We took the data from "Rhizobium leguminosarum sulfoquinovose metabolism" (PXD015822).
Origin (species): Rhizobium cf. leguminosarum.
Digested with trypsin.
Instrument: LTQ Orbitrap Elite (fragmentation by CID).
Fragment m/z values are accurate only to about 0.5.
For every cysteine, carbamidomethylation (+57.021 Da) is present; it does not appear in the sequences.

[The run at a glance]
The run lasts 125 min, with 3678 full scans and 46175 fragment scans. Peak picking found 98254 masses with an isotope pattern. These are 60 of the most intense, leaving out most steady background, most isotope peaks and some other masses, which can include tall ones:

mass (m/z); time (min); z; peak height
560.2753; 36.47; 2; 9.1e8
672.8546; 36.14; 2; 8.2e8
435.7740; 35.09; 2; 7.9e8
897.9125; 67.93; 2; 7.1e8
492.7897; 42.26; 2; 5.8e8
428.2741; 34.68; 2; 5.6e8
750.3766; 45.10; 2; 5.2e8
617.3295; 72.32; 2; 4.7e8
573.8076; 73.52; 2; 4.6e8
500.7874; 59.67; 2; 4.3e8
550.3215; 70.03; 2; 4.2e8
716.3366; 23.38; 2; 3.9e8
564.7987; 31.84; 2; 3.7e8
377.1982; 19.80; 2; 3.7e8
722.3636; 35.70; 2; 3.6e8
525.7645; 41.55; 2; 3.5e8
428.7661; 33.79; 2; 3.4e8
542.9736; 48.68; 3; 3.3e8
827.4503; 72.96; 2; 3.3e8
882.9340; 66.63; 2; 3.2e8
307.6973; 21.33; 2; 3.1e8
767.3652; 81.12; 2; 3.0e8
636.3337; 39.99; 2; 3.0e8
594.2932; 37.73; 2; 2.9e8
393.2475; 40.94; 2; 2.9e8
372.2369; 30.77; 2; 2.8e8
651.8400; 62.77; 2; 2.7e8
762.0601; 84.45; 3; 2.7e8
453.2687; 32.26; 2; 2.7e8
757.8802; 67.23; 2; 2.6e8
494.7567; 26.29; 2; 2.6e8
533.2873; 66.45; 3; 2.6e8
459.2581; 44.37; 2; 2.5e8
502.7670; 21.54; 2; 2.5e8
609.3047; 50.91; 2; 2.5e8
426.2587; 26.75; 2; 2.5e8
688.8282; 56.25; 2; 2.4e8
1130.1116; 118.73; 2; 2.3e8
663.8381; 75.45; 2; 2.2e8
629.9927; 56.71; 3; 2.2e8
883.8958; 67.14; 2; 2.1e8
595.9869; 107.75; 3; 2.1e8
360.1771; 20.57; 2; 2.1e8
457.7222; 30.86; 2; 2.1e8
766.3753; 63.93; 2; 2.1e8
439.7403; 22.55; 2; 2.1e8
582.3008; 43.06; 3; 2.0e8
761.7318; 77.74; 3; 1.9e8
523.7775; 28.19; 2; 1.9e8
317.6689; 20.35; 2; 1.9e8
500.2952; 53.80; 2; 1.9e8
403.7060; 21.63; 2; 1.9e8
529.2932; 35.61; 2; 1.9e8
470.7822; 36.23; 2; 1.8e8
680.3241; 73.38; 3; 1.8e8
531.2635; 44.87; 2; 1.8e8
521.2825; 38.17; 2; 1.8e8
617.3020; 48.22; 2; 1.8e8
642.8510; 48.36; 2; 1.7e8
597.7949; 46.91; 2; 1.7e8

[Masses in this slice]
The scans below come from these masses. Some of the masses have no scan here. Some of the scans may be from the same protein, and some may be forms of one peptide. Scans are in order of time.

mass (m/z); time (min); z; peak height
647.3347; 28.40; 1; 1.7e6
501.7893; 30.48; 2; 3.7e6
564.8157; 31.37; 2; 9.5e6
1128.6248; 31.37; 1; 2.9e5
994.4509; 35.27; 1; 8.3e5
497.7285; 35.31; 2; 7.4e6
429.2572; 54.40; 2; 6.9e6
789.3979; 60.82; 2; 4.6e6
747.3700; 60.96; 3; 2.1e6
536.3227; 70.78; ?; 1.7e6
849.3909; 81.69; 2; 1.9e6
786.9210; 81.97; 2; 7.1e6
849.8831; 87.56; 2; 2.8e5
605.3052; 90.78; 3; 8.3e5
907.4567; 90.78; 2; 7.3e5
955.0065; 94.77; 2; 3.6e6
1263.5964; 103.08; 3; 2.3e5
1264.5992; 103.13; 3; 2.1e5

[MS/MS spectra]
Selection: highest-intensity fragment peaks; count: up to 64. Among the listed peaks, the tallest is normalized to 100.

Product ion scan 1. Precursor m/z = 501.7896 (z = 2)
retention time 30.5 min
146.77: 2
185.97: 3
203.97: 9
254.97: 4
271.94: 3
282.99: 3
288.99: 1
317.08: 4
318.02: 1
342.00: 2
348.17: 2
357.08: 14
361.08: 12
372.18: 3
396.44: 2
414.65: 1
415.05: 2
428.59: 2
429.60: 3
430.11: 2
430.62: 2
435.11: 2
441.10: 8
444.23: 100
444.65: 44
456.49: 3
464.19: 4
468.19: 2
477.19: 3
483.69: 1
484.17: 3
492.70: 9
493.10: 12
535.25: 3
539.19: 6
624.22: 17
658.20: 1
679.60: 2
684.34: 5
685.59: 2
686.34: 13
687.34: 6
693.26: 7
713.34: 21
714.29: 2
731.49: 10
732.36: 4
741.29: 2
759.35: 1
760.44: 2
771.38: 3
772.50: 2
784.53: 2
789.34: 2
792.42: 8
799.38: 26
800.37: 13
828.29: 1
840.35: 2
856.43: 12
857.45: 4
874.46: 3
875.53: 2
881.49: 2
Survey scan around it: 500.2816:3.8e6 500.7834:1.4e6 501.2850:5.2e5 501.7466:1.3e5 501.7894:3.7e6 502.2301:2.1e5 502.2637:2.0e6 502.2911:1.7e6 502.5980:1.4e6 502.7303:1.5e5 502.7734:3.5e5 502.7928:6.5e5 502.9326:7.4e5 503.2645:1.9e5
Match: DRPVAFIGK
ID confidence: secure
From: Probable cytosol aminopeptidase (pepA, A0A7Y2R2E4, Rhizobium laguerreae)
Fragment assignments:
146.77: 2 [unknown]
185.97: 3 [y2-H2O]
203.97: 9 [y2]
254.97: 4 [b2-NH3]
271.94: 3 [b2]
282.99: 3 [unknown]
288.99: 1 [unknown]
317.08: 4 [y3]
318.02: 1 [unknown]
342.00: 2 [unknown]
348.17: 2 [unknown]
357.08: 14 [unknown]
361.08: 12 [unknown]
372.18: 3 [unknown]
396.44: 2 [unknown]
414.65: 1 [unknown]
415.05: 2 [unknown]
428.59: 2 [unknown]
429.60: 3 [unknown]
430.11: 2 [unknown]
430.62: 2 [unknown]
435.11: 2 [unknown]
441.10: 8 [unknown]
444.23: 100 [y8++]
444.65: 44 [unknown]
456.49: 3 [unknown]
464.19: 4 [y4]
468.19: 2 [b4]
477.19: 3 [unknown]
483.69: 1 [unknown]
484.17: 3 [unknown]
492.70: 9 [p-H2O++]
493.10: 12 [unknown]
535.25: 3 [y5]
539.19: 6 [b5]
624.22: 17 [unknown]
658.20: 1 [unknown]
679.60: 2 [unknown]
684.34: 5 [unknown]
685.59: 2 [unknown]
686.34: 13 [b6]
687.34: 6 [b6 M+1]
693.26: 7 [unknown]
713.34: 21 [y7-H2O]
714.29: 2 [unknown]
731.49: 10 [y7]
732.36: 4 [y7 M+1]
741.29: 2 [unknown]
759.35: 1 [unknown]
760.44: 2 [unknown]
771.38: 3 [a7]
772.50: 2 [unknown]
784.53: 2 [unknown]
789.34: 2 [unknown]
792.42: 8 [unknown]
799.38: 26 [b7]
800.37: 13 [b7 M+1]
828.29: 1 [unknown]
840.35: 2 [unknown]
856.43: 12 [b8]
857.45: 4 [b8 M+1]
874.46: 3 [unknown]
875.53: 2 [unknown]
881.49: 2 [unknown]

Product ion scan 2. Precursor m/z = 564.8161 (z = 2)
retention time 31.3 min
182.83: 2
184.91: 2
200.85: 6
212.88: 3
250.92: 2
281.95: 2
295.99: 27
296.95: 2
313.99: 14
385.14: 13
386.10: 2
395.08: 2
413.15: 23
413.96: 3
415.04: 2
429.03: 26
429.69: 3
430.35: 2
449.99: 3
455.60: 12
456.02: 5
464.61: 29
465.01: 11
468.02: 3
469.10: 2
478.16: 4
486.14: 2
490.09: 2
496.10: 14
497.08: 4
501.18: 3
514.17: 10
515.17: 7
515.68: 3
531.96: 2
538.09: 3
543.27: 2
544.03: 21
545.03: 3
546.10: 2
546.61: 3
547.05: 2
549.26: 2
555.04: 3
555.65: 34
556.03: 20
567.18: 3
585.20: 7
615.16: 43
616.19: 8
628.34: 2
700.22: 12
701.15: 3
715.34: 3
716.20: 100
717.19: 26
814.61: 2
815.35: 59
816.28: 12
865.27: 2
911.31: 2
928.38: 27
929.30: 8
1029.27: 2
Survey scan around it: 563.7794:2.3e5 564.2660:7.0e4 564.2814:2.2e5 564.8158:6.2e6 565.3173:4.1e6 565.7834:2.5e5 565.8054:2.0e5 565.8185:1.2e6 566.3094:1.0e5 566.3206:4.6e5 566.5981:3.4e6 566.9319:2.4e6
Match: VTIVTADPGGAK
ID confidence: secure
From: Probable cytosol aminopeptidase (pepA, A0A7Y2R2E4, Rhizobium laguerreae)
Fragment assignments:
182.83: 2 [unknown]
184.91: 2 [unknown]
200.85: 6 [unknown]
212.88: 3 [unknown]
250.92: 2 [unknown]
281.95: 2 [unknown]
295.99: 27 [b3-H2O]
296.95: 2 [unknown]
313.99: 14 [b3 or y4-H2O]
385.14: 13 [a4]
386.10: 2 [unknown]
395.08: 2 [b4-H2O]
413.15: 23 [b4]
413.96: 3 [b4 M+1]
415.04: 2 [unknown]
429.03: 26 [y5]
429.69: 3 [unknown]
430.35: 2 [unknown]
449.99: 3 [unknown]
455.60: 12 [y10-H2O++]
456.02: 5 [unknown]
464.61: 29 [y10++]
465.01: 11 [unknown]
468.02: 3 [unknown]
469.10: 2 [unknown]
478.16: 4 [unknown]
486.14: 2 [a5]
490.09: 2 [unknown]
496.10: 14 [b5-H2O]
497.08: 4 [b5-H2O M+1]
501.18: 3 [unknown]
514.17: 10 [b5]
515.17: 7 [unknown]
515.68: 3 [unknown]
531.96: 2 [unknown]
538.09: 3 [unknown]
543.27: 2 [unknown]
544.03: 21 [y6]
545.03: 3 [y6 M+1]
546.10: 2 [unknown]
546.61: 3 [unknown]
547.05: 2 [unknown]
549.26: 2 [unknown]
555.04: 3 [unknown]
555.65: 34 [p-H2O++]
556.03: 20 [unknown]
567.18: 3 [b6-H2O]
585.20: 7 [b6]
615.16: 43 [y7]
616.19: 8 [y7 M+1]
628.34: 2 [unknown]
700.22: 12 [b7]
701.15: 3 [b7 M+1]
715.34: 3 [unknown]
716.20: 100 [y8]
717.19: 26 [y8 M+1]
814.61: 2 [unknown]
815.35: 59 [y9]
816.28: 12 [y9 M+1]
865.27: 2 [unknown]
911.31: 2 [unknown]
928.38: 27 [y10]
929.30: 8 [y10 M+1]
1029.27: 2 [unknown]

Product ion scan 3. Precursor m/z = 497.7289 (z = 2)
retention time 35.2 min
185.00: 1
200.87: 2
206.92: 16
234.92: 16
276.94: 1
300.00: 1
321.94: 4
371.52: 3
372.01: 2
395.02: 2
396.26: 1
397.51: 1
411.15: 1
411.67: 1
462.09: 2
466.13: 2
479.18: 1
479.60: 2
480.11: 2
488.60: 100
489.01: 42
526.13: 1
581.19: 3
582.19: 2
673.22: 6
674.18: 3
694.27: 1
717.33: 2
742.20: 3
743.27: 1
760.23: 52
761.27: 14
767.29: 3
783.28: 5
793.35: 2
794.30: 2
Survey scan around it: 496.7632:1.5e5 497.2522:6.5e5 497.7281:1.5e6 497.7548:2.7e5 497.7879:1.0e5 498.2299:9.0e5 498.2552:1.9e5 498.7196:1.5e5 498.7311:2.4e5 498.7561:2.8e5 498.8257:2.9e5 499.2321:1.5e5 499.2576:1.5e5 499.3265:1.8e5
Match: AYSFDTYK
ID confidence: secure
From: Probable cytosol aminopeptidase (pepA, A0A7Y2R2E4, Rhizobium laguerreae)
Fragment assignments:
185.00: 1 [unknown]
200.87: 2 [unknown]
206.92: 16 [a2]
234.92: 16 [b2]
276.94: 1 [unknown]
300.00: 1 [unknown]
321.94: 4 [b3]
371.52: 3 [unknown]
372.01: 2 [unknown]
395.02: 2 [unknown]
396.26: 1 [unknown]
397.51: 1 [unknown]
411.15: 1 [unknown]
411.67: 1 [unknown]
462.09: 2 [y7++]
466.13: 2 [unknown]
479.18: 1 [unknown]
479.60: 2 [unknown]
480.11: 2 [unknown]
488.60: 100 [p-H2O++]
489.01: 42 [unknown]
526.13: 1 [unknown]
581.19: 3 [unknown]
582.19: 2 [unknown]
673.22: 6 [y5]
674.18: 3 [y5 M+1]
694.27: 1 [unknown]
717.33: 2 [unknown]
742.20: 3 [y6-H2O]
743.27: 1 [unknown]
760.23: 52 [y6]
761.27: 14 [y6 M+1]
767.29: 3 [unknown]
783.28: 5 [unknown]
793.35: 2 [unknown]
794.30: 2 [unknown]

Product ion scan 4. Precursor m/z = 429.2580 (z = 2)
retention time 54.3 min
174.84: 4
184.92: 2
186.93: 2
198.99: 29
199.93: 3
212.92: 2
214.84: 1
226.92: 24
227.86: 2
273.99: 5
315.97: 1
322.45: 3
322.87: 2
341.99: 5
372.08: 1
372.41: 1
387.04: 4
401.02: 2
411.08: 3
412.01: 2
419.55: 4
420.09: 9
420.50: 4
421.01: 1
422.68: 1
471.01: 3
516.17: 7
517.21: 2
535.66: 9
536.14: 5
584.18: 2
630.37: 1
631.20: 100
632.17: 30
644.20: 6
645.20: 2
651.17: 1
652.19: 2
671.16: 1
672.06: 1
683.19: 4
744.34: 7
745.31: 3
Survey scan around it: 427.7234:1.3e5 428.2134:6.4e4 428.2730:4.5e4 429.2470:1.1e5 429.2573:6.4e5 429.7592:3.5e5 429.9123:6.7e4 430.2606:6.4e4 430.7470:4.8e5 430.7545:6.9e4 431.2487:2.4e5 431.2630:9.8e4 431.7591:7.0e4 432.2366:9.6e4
Match: LLDELVR
ID confidence: secure
From: Probable cytosol aminopeptidase (pepA, A0A7Y2R2E4, Rhizobium laguerreae)
Fragment assignments:
174.84: 4 [y1]
184.92: 2 [unknown]
186.93: 2 [unknown]
198.99: 29 [a2]
199.93: 3 [unknown]
212.92: 2 [unknown]
214.84: 1 [unknown]
226.92: 24 [b2]
227.86: 2 [unknown]
273.99: 5 [y2]
315.97: 1 [unknown]
322.45: 3 [unknown]
322.87: 2 [unknown]
341.99: 5 [b3]
372.08: 1 [unknown]
372.41: 1 [unknown]
387.04: 4 [y3]
401.02: 2 [unknown]
411.08: 3 [unknown]
412.01: 2 [unknown]
419.55: 4 [unknown]
420.09: 9 [p-H2O++]
420.50: 4 [unknown]
421.01: 1 [unknown]
422.68: 1 [unknown]
471.01: 3 [b4]
516.17: 7 [y4]
517.21: 2 [y4 M+1]
535.66: 9 [unknown]
536.14: 5 [unknown]
584.18: 2 [b5]
630.37: 1 [unknown]
631.20: 100 [y5]
632.17: 30 [y5 M+1]
644.20: 6 [unknown]
645.20: 2 [unknown]
651.17: 1 [unknown]
652.19: 2 [unknown]
671.16: 1 [unknown]
672.06: 1 [unknown]
683.19: 4 [b6]
744.34: 7 [y6]
745.31: 3 [y6 M+1]

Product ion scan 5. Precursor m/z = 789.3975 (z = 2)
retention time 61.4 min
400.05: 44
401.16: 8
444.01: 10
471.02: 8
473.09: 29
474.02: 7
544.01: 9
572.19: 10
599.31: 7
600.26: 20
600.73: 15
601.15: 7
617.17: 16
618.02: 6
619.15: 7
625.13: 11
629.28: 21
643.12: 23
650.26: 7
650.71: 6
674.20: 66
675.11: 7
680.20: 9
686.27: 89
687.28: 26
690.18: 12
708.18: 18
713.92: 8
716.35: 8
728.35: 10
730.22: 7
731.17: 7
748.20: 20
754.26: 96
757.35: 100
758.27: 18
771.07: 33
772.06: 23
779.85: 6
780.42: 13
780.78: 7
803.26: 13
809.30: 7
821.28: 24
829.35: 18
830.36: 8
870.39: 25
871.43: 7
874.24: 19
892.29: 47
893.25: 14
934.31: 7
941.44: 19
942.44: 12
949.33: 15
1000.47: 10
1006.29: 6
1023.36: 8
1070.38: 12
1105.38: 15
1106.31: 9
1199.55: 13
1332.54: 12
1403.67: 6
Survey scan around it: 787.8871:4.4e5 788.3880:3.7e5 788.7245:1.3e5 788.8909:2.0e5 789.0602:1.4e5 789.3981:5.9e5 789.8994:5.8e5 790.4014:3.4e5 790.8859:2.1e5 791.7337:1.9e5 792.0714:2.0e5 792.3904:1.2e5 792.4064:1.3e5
Match: AFSDSEAIAGGVNLAR
ID confidence: secure
From: Probable cytosol aminopeptidase (pepA, A0A7Y2R2E4, Rhizobium laguerreae)
Fragment assignments:
400.05: 44 [unknown]
401.16: 8 [unknown]
444.01: 10 [unknown]
471.02: 8 [unknown]
473.09: 29 [y4]
474.02: 7 [y4 M+1]
544.01: 9 [unknown]
572.19: 10 [y5]
599.31: 7 [unknown]
600.26: 20 [unknown]
600.73: 15 [unknown]
601.15: 7 [unknown]
617.17: 16 [unknown]
618.02: 6 [unknown]
619.15: 7 [b6-H2O]
625.13: 11 [unknown]
629.28: 21 [y6]
643.12: 23 [unknown]
650.26: 7 [unknown]
650.71: 6 [unknown]
674.20: 66 [unknown]
675.11: 7 [unknown]
680.20: 9 [a7 or y14++]
686.27: 89 [y7]
687.28: 26 [y7 M+1]
690.18: 12 [b7-H2O]
708.18: 18 [b7]
713.92: 8 [unknown]
716.35: 8 [unknown]
728.35: 10 [unknown]
730.22: 7 [unknown]
731.17: 7 [unknown]
748.20: 20 [unknown]
754.26: 96 [y15++]
757.35: 100 [y8]
758.27: 18 [y8 M+1]
771.07: 33 [unknown]
772.06: 23 [unknown]
779.85: 6 [unknown]
780.42: 13 [p-H2O++]
780.78: 7 [unknown]
803.26: 13 [b8-H2O]
809.30: 7 [unknown]
821.28: 24 [b8]
829.35: 18 [unknown]
830.36: 8 [unknown]
870.39: 25 [y9]
871.43: 7 [y9 M+1]
874.24: 19 [b9-H2O]
892.29: 47 [b9]
893.25: 14 [b9 M+1]
934.31: 7 [unknown]
941.44: 19 [y10]
942.44: 12 [y10 M+1]
949.33: 15 [b10]
1000.47: 10 [unknown]
1006.29: 6 [b11]
1023.36: 8 [unknown]
1070.38: 12 [y11]
1105.38: 15 [b12]
1106.31: 9 [b12 M+1]
1199.55: 13 [unknown]
1332.54: 12 [b14]
1403.67: 6 [b15]

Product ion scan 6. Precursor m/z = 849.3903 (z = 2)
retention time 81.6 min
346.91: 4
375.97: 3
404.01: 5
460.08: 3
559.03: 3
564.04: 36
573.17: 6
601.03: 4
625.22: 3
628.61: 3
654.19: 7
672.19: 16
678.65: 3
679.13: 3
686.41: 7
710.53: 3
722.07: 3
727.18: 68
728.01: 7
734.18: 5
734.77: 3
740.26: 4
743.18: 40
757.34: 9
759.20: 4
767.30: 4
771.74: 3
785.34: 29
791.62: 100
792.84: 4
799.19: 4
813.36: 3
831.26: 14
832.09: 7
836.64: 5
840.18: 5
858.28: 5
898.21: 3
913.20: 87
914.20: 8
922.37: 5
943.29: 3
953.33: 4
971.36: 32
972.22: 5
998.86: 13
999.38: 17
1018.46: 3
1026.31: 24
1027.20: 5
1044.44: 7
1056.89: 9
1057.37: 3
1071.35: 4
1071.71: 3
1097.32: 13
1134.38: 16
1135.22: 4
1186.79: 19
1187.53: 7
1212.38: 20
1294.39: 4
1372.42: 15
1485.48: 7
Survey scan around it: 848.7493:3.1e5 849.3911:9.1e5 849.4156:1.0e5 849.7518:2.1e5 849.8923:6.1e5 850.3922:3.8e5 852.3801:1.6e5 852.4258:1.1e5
Match: LVLCDALWYCNDR
ID confidence: secure
From: Probable cytosol aminopeptidase (pepA, A0A7Y2R2E4, Rhizobium laguerreae)
Fragment assignments:
346.91: 4 [unknown]
375.97: 3 [unknown]
404.01: 5 [y3]
460.08: 3 [unknown]
559.03: 3 [unknown]
564.04: 36 [y4]
573.17: 6 [a5]
601.03: 4 [b5]
625.22: 3 [unknown]
628.61: 3 [unknown]
654.19: 7 [b6-H2O]
672.19: 16 [b6]
678.65: 3 [unknown]
679.13: 3 [unknown]
686.41: 7 [unknown]
710.53: 3 [unknown]
722.07: 3 [unknown]
727.18: 68 [y5]
728.01: 7 [y5 M+1]
734.18: 5 [unknown]
734.77: 3 [unknown]
740.26: 4 [unknown]
743.18: 40 [y11++]
757.34: 9 [a7]
759.20: 4 [unknown]
767.30: 4 [b7-H2O]
771.74: 3 [unknown]
785.34: 29 [b7]
791.62: 100 [unknown]
792.84: 4 [unknown]
799.19: 4 [unknown]
813.36: 3 [unknown]
831.26: 14 [unknown]
832.09: 7 [unknown]
836.64: 5 [unknown]
840.18: 5 [unknown]
858.28: 5 [unknown]
898.21: 3 [unknown]
913.20: 87 [y6]
914.20: 8 [y6 M+1]
922.37: 5 [unknown]
943.29: 3 [unknown]
953.33: 4 [b8-H2O]
971.36: 32 [b8]
972.22: 5 [b8 M+1]
998.86: 13 [unknown]
999.38: 17 [unknown]
1018.46: 3 [unknown]
1026.31: 24 [y7]
1027.20: 5 [y7 M+1]
1044.44: 7 [unknown]
1056.89: 9 [unknown]
1057.37: 3 [unknown]
1071.35: 4 [unknown]
1071.71: 3 [unknown]
1097.32: 13 [y8]
1134.38: 16 [b9]
1135.22: 4 [b9 M+1]
1186.79: 19 [unknown]
1187.53: 7 [unknown]
1212.38: 20 [y9]
1294.39: 4 [b10]
1372.42: 15 [y10]
1485.48: 7 [y11]

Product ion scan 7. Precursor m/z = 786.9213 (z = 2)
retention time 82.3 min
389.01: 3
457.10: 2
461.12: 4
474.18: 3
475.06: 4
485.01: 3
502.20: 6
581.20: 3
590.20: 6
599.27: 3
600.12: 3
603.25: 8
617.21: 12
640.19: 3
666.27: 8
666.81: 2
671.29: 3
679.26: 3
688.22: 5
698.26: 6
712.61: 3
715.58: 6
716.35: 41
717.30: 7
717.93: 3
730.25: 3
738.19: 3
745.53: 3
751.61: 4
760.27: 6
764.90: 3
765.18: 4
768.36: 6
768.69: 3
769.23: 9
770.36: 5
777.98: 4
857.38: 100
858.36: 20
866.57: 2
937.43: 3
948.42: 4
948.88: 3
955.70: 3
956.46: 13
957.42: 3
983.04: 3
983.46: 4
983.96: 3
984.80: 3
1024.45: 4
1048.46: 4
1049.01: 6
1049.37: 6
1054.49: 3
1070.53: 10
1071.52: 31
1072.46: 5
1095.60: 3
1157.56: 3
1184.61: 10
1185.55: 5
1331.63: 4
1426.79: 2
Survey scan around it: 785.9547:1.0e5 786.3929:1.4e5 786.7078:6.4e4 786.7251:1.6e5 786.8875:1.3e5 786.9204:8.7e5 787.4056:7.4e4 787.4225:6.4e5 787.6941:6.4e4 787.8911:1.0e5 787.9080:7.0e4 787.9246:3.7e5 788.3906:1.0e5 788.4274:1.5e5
Match: AAVFIDVPGLETNAR
ID confidence: secure
From: Probable cytosol aminopeptidase (pepA, A0A7Y2R2E4, Rhizobium laguerreae)
Fragment assignments:
389.01: 3 [unknown]
457.10: 2 [unknown]
461.12: 4 [y4]
474.18: 3 [a5]
475.06: 4 [unknown]
485.01: 3 [unknown]
502.20: 6 [b5]
581.20: 3 [unknown]
590.20: 6 [y5]
599.27: 3 [b6-H2O]
600.12: 3 [unknown]
603.25: 8 [unknown]
617.21: 12 [b6]
640.19: 3 [unknown]
666.27: 8 [y12++]
666.81: 2 [unknown]
671.29: 3 [unknown]
679.26: 3 [unknown]
688.22: 5 [unknown]
698.26: 6 [b7-H2O]
712.61: 3 [unknown]
715.58: 6 [unknown]
716.35: 41 [b7]
717.30: 7 [b7 M+1]
717.93: 3 [unknown]
730.25: 3 [unknown]
738.19: 3 [unknown]
745.53: 3 [unknown]
751.61: 4 [unknown]
760.27: 6 [y7]
764.90: 3 [unknown]
765.18: 4 [unknown]
768.36: 6 [unknown]
768.69: 3 [unknown]
769.23: 9 [unknown]
770.36: 5 [unknown]
777.98: 4 [unknown]
857.38: 100 [y8]
858.36: 20 [y8 M+1]
866.57: 2 [unknown]
937.43: 3 [unknown]
948.42: 4 [unknown]
948.88: 3 [unknown]
955.70: 3 [unknown]
956.46: 13 [y9]
957.42: 3 [y9 M+1]
983.04: 3 [unknown]
983.46: 4 [b10]
983.96: 3 [unknown]
984.80: 3 [unknown]
1024.45: 4 [unknown]
1048.46: 4 [unknown]
1049.01: 6 [unknown]
1049.37: 6 [unknown]
1054.49: 3 [y10-NH3]
1070.53: 10 [unknown]
1071.52: 31 [y10]
1072.46: 5 [y10 M+1]
1095.60: 3 [unknown]
1157.56: 3 [unknown]
1184.61: 10 [y11]
1185.55: 5 [unknown]
1331.63: 4 [y12]
1426.79: 2 [unknown]

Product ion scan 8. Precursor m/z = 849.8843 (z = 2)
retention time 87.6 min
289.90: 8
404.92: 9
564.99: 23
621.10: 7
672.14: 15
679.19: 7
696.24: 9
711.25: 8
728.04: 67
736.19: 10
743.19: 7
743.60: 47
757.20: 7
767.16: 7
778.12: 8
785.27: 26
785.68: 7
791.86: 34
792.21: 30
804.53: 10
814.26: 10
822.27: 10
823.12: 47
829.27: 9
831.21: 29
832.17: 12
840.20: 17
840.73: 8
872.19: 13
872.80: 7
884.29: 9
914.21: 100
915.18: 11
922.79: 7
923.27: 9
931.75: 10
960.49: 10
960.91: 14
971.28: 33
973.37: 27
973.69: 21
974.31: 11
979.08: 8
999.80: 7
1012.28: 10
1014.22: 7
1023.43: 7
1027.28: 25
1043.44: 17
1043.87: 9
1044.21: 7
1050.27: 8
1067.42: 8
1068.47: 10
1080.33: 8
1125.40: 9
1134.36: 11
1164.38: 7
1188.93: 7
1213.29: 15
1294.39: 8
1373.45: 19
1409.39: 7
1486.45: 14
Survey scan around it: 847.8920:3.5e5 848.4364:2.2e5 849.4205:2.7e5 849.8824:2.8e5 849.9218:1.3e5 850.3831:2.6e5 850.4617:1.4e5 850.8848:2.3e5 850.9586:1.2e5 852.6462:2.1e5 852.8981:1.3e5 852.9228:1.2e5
Relative to scan 6, the neutral mass is about 0.99 Da heavier. Recurring here: scan 6's b6, b7, b8, b9, b10 and y11++.
Match: LVLCDALWYCN[Deamidated]DR
ID confidence: secure
From: Probable cytosol aminopeptidase (pepA, A0A7Y2R2E4, Rhizobium laguerreae)
Fragment assignments:
289.90: 8 [y2]
404.92: 9 [y3]
564.99: 23 [y4]
621.10: 7 [unknown]
672.14: 15 [b6]
679.19: 7 [unknown]
696.24: 9 [unknown]
711.25: 8 [unknown]
728.04: 67 [y5]
736.19: 10 [unknown]
743.19: 7 [unknown]
743.60: 47 [y11++]
757.20: 7 [a7]
767.16: 7 [b7-H2O]
778.12: 8 [unknown]
785.27: 26 [b7]
785.68: 7 [unknown]
791.86: 34 [unknown]
792.21: 30 [unknown]
804.53: 10 [unknown]
814.26: 10 [unknown]
822.27: 10 [unknown]
823.12: 47 [unknown]
829.27: 9 [unknown]
831.21: 29 [unknown]
832.17: 12 [unknown]
840.20: 17 [unknown]
840.73: 8 [p-H2O++]
872.19: 13 [unknown]
872.80: 7 [unknown]
884.29: 9 [unknown]
914.21: 100 [y6]
915.18: 11 [y6 M+1]
922.79: 7 [unknown]
923.27: 9 [unknown]
931.75: 10 [unknown]
960.49: 10 [unknown]
960.91: 14 [unknown]
971.28: 33 [b8]
973.37: 27 [unknown]
973.69: 21 [unknown]
974.31: 11 [unknown]
979.08: 8 [unknown]
999.80: 7 [unknown]
1012.28: 10 [unknown]
1014.22: 7 [unknown]
1023.43: 7 [unknown]
1027.28: 25 [y7]
1043.44: 17 [unknown]
1043.87: 9 [unknown]
1044.21: 7 [unknown]
1050.27: 8 [unknown]
1067.42: 8 [unknown]
1068.47: 10 [unknown]
1080.33: 8 [y8-H2O]
1125.40: 9 [unknown]
1134.36: 11 [b9]
1164.38: 7 [unknown]
1188.93: 7 [unknown]
1213.29: 15 [y9]
1294.39: 8 [b10]
1373.45: 19 [y10]
1409.39: 7 [b11]
1486.45: 14 [y11]

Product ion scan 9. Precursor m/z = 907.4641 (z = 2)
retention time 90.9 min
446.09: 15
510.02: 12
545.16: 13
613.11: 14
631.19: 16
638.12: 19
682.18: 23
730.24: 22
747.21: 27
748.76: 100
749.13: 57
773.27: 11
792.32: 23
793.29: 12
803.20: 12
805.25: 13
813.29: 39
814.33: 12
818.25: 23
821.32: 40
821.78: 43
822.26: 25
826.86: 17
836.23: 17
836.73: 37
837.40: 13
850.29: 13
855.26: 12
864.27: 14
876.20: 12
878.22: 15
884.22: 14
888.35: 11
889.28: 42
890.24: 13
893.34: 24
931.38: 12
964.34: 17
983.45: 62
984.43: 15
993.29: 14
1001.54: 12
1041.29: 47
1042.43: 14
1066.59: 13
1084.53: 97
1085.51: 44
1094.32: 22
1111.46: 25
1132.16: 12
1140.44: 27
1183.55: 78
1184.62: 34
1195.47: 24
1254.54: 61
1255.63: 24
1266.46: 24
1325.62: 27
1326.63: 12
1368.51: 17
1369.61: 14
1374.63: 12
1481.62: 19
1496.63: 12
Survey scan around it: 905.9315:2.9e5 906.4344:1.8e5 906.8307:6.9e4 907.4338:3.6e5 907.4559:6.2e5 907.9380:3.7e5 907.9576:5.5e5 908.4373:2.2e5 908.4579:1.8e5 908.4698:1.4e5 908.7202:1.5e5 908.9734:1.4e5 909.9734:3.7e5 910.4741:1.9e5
Match: GDMGGAAAVTGLMHVLASR
ID confidence: probable
From: Probable cytosol aminopeptidase (pepA, A0A7Y2R2E4, Rhizobium laguerreae)
Fragment assignments:
446.09: 15 [y4]
510.02: 12 [unknown]
545.16: 13 [y5]
613.11: 14 [b8-H2O]
631.19: 16 [b8]
638.12: 19 [unknown]
682.18: 23 [y6]
730.24: 22 [b9]
747.21: 27 [unknown]
748.76: 100 [unknown]
749.13: 57 [unknown]
773.27: 11 [unknown]
792.32: 23 [unknown]
793.29: 12 [unknown]
803.20: 12 [unknown]
805.25: 13 [unknown]
813.29: 39 [y7]
814.33: 12 [y7 M+1]
818.25: 23 [unknown]
821.32: 40 [unknown]
821.78: 43 [y17++]
822.26: 25 [unknown]
826.86: 17 [unknown]
836.23: 17 [unknown]
836.73: 37 [unknown]
837.40: 13 [unknown]
850.29: 13 [unknown]
855.26: 12 [unknown]
864.27: 14 [unknown]
876.20: 12 [unknown]
878.22: 15 [unknown]
884.22: 14 [unknown]
888.35: 11 [b11]
889.28: 42 [unknown]
890.24: 13 [unknown]
893.34: 24 [unknown]
931.38: 12 [unknown]
964.34: 17 [unknown]
983.45: 62 [y9]
984.43: 15 [y9 M+1]
993.29: 14 [unknown]
1001.54: 12 [unknown]
1041.29: 47 [unknown]
1042.43: 14 [unknown]
1066.59: 13 [unknown]
1084.53: 97 [y10]
1085.51: 44 [y10 M+1]
1094.32: 22 [unknown]
1111.46: 25 [unknown]
1132.16: 12 [unknown]
1140.44: 27 [unknown]
1183.55: 78 [y11]
1184.62: 34 [y11 M+1]
1195.47: 24 [unknown]
1254.54: 61 [y12]
1255.63: 24 [y12 M+1]
1266.46: 24 [unknown]
1325.62: 27 [y13]
1326.63: 12 [y13 M+1]
1368.51: 17 [b15]
1369.61: 14 [b15 M+1]
1374.63: 12 [unknown]
1481.62: 19 [b16]
1496.63: 12 [unknown]

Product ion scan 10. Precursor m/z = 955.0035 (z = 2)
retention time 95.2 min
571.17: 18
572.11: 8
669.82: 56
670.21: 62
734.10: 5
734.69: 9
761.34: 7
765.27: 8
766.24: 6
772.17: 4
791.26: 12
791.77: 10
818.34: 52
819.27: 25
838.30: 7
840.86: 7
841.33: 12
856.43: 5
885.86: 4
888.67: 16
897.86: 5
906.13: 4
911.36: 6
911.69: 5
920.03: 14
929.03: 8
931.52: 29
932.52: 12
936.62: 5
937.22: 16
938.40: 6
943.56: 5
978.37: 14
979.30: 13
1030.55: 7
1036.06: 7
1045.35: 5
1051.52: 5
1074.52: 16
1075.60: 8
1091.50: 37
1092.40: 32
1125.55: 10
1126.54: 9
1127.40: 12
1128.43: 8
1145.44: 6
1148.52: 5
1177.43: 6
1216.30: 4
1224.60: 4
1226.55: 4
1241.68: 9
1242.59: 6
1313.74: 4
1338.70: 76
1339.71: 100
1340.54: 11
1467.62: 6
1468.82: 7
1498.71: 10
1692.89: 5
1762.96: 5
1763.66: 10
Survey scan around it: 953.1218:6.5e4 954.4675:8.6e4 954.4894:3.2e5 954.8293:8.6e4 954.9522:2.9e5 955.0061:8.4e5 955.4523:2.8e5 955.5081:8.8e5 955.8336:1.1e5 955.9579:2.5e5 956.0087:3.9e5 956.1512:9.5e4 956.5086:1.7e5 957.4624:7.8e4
Match: DLVNEPPNVLGPVEFAAK
ID confidence: secure
From: Probable cytosol aminopeptidase (pepA, A0A7Y2R2E4, Rhizobium laguerreae)
Fragment assignments:
571.17: 18 [b5]
572.11: 8 [b5 M+1]
669.82: 56 [unknown]
670.21: 62 [y13++]
734.10: 5 [unknown]
734.69: 9 [y14++]
761.34: 7 [y7]
765.27: 8 [b7]
766.24: 6 [unknown]
772.17: 4 [unknown]
791.26: 12 [y15++]
791.77: 10 [unknown]
818.34: 52 [y8]
819.27: 25 [y8 M+1]
838.30: 7 [unknown]
840.86: 7 [unknown]
841.33: 12 [y16++]
856.43: 5 [unknown]
885.86: 4 [unknown]
888.67: 16 [unknown]
897.86: 5 [unknown]
906.13: 4 [unknown]
911.36: 6 [unknown]
911.69: 5 [unknown]
920.03: 14 [unknown]
929.03: 8 [unknown]
931.52: 29 [y9]
932.52: 12 [y9 M+1]
936.62: 5 [unknown]
937.22: 16 [unknown]
938.40: 6 [unknown]
943.56: 5 [unknown]
978.37: 14 [b9]
979.30: 13 [unknown]
1030.55: 7 [y10]
1036.06: 7 [unknown]
1045.35: 5 [unknown]
1051.52: 5 [unknown]
1074.52: 16 [b10-NH3]
1075.60: 8 [b10-NH3 M+1]
1091.50: 37 [b10]
1092.40: 32 [b10 M+1]
1125.55: 10 [unknown]
1126.54: 9 [unknown]
1127.40: 12 [unknown]
1128.43: 8 [unknown]
1145.44: 6 [unknown]
1148.52: 5 [b11]
1177.43: 6 [unknown]
1216.30: 4 [unknown]
1224.60: 4 [y12-NH3]
1226.55: 4 [unknown]
1241.68: 9 [y12]
1242.59: 6 [y12 M+1]
1313.74: 4 [unknown]
1338.70: 76 [y13]
1339.71: 100 [unknown]
1340.54: 11 [unknown]
1467.62: 6 [y14]
1468.82: 7 [unknown]
1498.71: 10 [unknown]
1692.89: 5 [unknown]
1762.96: 5 [b17]
1763.66: 10 [unknown]

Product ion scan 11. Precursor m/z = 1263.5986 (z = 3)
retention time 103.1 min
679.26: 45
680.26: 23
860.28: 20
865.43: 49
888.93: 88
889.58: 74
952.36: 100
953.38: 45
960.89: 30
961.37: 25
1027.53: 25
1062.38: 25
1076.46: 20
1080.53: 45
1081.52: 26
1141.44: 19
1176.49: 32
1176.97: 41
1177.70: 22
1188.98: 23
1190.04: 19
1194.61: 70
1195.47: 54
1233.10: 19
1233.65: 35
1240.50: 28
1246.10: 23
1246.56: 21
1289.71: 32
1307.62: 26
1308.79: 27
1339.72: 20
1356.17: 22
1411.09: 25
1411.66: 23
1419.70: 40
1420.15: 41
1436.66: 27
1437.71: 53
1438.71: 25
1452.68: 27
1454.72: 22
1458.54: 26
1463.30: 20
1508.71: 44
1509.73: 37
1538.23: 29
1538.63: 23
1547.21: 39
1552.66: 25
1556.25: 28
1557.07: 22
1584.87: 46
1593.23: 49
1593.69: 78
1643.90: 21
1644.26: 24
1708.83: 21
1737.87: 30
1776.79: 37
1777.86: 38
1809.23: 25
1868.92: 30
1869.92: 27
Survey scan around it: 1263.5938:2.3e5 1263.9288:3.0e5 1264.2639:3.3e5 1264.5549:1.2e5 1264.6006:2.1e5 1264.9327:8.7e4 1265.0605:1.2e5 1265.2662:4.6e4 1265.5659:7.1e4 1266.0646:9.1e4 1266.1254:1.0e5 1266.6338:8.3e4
Match: FVQETPWAHLDIAGTAMGSPQDEINQSWGSGFGVR
ID confidence: probable
From: Probable cytosol aminopeptidase (pepA, A0A7Y2R2E4, Rhizobium laguerreae)
Fragment assignments:
679.26: 45 [y7]
680.26: 23 [y7 M+1]
860.28: 20 [unknown]
865.43: 49 [y8]
888.93: 88 [y16++]
889.58: 74 [unknown]
952.36: 100 [y9]
953.38: 45 [y9 M+1]
960.89: 30 [y18++]
961.37: 25 [unknown]
1027.53: 25 [unknown]
1062.38: 25 [unknown]
1076.46: 20 [unknown]
1080.53: 45 [y10]
1081.52: 26 [y10 M+1]
1141.44: 19 [y22++]
1176.49: 32 [y23++]
1176.97: 41 [unknown]
1177.70: 22 [unknown]
1188.98: 23 [unknown]
1190.04: 19 [unknown]
1194.61: 70 [y11]
1195.47: 54 [y11 M+1]
1233.10: 19 [unknown]
1233.65: 35 [unknown]
1240.50: 28 [unknown]
1246.10: 23 [unknown]
1246.56: 21 [unknown]
1289.71: 32 [unknown]
1307.62: 26 [y12]
1308.79: 27 [y12 M+1]
1339.72: 20 [unknown]
1356.17: 22 [unknown]
1411.09: 25 [unknown]
1411.66: 23 [unknown]
1419.70: 40 [unknown]
1420.15: 41 [unknown]
1436.66: 27 [y13]
1437.71: 53 [b12]
1438.71: 25 [b12 M+1]
1452.68: 27 [unknown]
1454.72: 22 [unknown]
1458.54: 26 [unknown]
1463.30: 20 [unknown]
1508.71: 44 [b13]
1509.73: 37 [b13 M+1]
1538.23: 29 [unknown]
1538.63: 23 [unknown]
1547.21: 39 [unknown]
1552.66: 25 [unknown]
1556.25: 28 [unknown]
1557.07: 22 [unknown]
1584.87: 46 [unknown]
1593.23: 49 [y30++]
1593.69: 78 [unknown]
1643.90: 21 [unknown]
1644.26: 24 [unknown]
1708.83: 21 [unknown]
1737.87: 30 [b16]
1776.79: 37 [y16]
1777.86: 38 [y16 M+1]
1809.23: 25 [unknown]
1868.92: 30 [b17]
1869.92: 27 [b17 M+1]

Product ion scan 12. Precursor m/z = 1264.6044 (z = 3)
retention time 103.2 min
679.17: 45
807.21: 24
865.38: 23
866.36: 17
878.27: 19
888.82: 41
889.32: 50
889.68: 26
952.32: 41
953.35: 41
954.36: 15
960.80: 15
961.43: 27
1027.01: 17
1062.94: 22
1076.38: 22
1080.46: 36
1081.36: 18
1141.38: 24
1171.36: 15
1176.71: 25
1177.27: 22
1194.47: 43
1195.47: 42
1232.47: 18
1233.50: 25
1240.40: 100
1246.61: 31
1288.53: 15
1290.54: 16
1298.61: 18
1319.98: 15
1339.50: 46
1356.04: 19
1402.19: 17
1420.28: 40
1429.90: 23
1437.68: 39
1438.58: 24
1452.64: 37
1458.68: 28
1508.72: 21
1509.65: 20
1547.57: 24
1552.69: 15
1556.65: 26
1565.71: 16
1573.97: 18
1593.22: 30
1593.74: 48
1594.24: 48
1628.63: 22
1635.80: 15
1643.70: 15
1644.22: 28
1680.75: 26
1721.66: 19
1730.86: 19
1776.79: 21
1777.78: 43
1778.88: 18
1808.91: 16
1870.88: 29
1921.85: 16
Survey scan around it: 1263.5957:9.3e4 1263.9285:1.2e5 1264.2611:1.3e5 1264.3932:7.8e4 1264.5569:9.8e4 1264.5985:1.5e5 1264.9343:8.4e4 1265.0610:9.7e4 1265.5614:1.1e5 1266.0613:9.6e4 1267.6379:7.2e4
Match: FVQETPWAHLDIAGTAMGSPQDEIN[Deamidated]QSWGSGFGVR selected as M+2
ID confidence: favoured
Lower-ranked matches: FVQETPWAHLDIAGTAMGSPQ[Deamidated]DEINQSWGSGFGVR selected as M+2 (outside chance); FVQETPWAHLDIAGTAMGSPQDEINQ[Deamidated]SWGSGFGVR selected as M+2 (outside chance)
From: Probable cytosol aminopeptidase (pepA, A0A7Y2R2E4, Rhizobium laguerreae)
Fragment assignments (first sequence):
679.17: 45 [y7]
807.21: 24 [unknown]
865.38: 23 [y8]
866.36: 17 [unknown]
878.27: 19 [unknown]
888.82: 41 [unknown]
889.32: 50 [y16++]
889.68: 26 [unknown]
952.32: 41 [y9]
953.35: 41 [unknown]
954.36: 15 [unknown]
960.80: 15 [unknown]
961.43: 27 [y18++]
1027.01: 17 [y19++]
1062.94: 22 [unknown]
1076.38: 22 [unknown]
1080.46: 36 [y10]
1081.36: 18 [y10 M+1]
1141.38: 24 [y22++]
1171.36: 15 [unknown]
1176.71: 25 [unknown]
1177.27: 22 [y23++ or b22++]
1194.47: 43 [unknown]
1195.47: 42 [y11]
1232.47: 18 [unknown]
1233.50: 25 [y24++]
1240.40: 100 [unknown]
1246.61: 31 [unknown]
1288.53: 15 [unknown]
1290.54: 16 [unknown]
1298.61: 18 [b24++]
1319.98: 15 [unknown]
1339.50: 46 [unknown]
1356.04: 19 [b25++]
1402.19: 17 [unknown]
1420.28: 40 [unknown]
1429.90: 23 [unknown]
1437.68: 39 [y13 or b12]
1438.58: 24 [unknown]
1452.64: 37 [unknown]
1458.68: 28 [unknown]
1508.72: 21 [b13]
1509.65: 20 [b13 M+1]
1547.57: 24 [unknown]
1552.69: 15 [y14]
1556.65: 26 [b28++]
1565.71: 16 [b14]
1573.97: 18 [unknown]
1593.22: 30 [unknown]
1593.74: 48 [y30++]
1594.24: 48 [unknown]
1628.63: 22 [b30++]
1635.80: 15 [unknown]
1643.70: 15 [unknown]
1644.22: 28 [y31++]
1680.75: 26 [y15]
1721.66: 19 [unknown]
1730.86: 19 [unknown]
1776.79: 21 [unknown]
1777.78: 43 [y16]
1778.88: 18 [y16 M+1]
1808.91: 16 [unknown]
1870.88: 29 [unknown]
1921.85: 16 [y18]

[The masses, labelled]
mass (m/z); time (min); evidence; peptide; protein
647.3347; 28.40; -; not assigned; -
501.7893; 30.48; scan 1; DRPVAFIGK; pepA
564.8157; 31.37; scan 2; VTIVTADPGGAK; pepA
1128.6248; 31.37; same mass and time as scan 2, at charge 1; VTIVTADPGGAK; pepA
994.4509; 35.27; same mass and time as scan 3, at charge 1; AYSFDTYK; pepA
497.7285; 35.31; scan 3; AYSFDTYK; pepA
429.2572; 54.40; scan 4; LLDELVR; pepA
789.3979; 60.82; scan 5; AFSDSEAIAGGVNLAR; pepA
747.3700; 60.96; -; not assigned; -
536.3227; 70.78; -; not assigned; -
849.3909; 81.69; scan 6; LVLCDALWYCNDR; pepA
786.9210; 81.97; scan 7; AAVFIDVPGLETNAR; pepA
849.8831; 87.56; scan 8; LVLCDALWYCN[Deamidated]DR; pepA
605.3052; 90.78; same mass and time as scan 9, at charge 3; GDMGGAAAVTGLMHVLASR; pepA
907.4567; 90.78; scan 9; GDMGGAAAVTGLMHVLASR; pepA
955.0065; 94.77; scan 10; DLVNEPPNVLGPVEFAAK; pepA
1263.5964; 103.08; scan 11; FVQETPWAHLDIAGTAMGSPQDEINQSWGSGFGVR; pepA
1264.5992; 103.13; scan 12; FVQETPWAHLDIAGTAMGSPQDEIN[Deamidated]QSWGSGFGVR selected as M+2 (uncertain); pepA

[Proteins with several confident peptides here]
- Scans 1, 2, 3, 4, 5, 6, 7, 8, 9, 10, 11 and 12: 10 peptides of Probable cytosol aminopeptidase (pepA, A0A7Y2R2E4, Rhizobium laguerreae). These scans cover residues 106-120, 133-140, 156-167, 169-202, 254-262, 284-302, 349-361 and 450-491 of its 496 residues.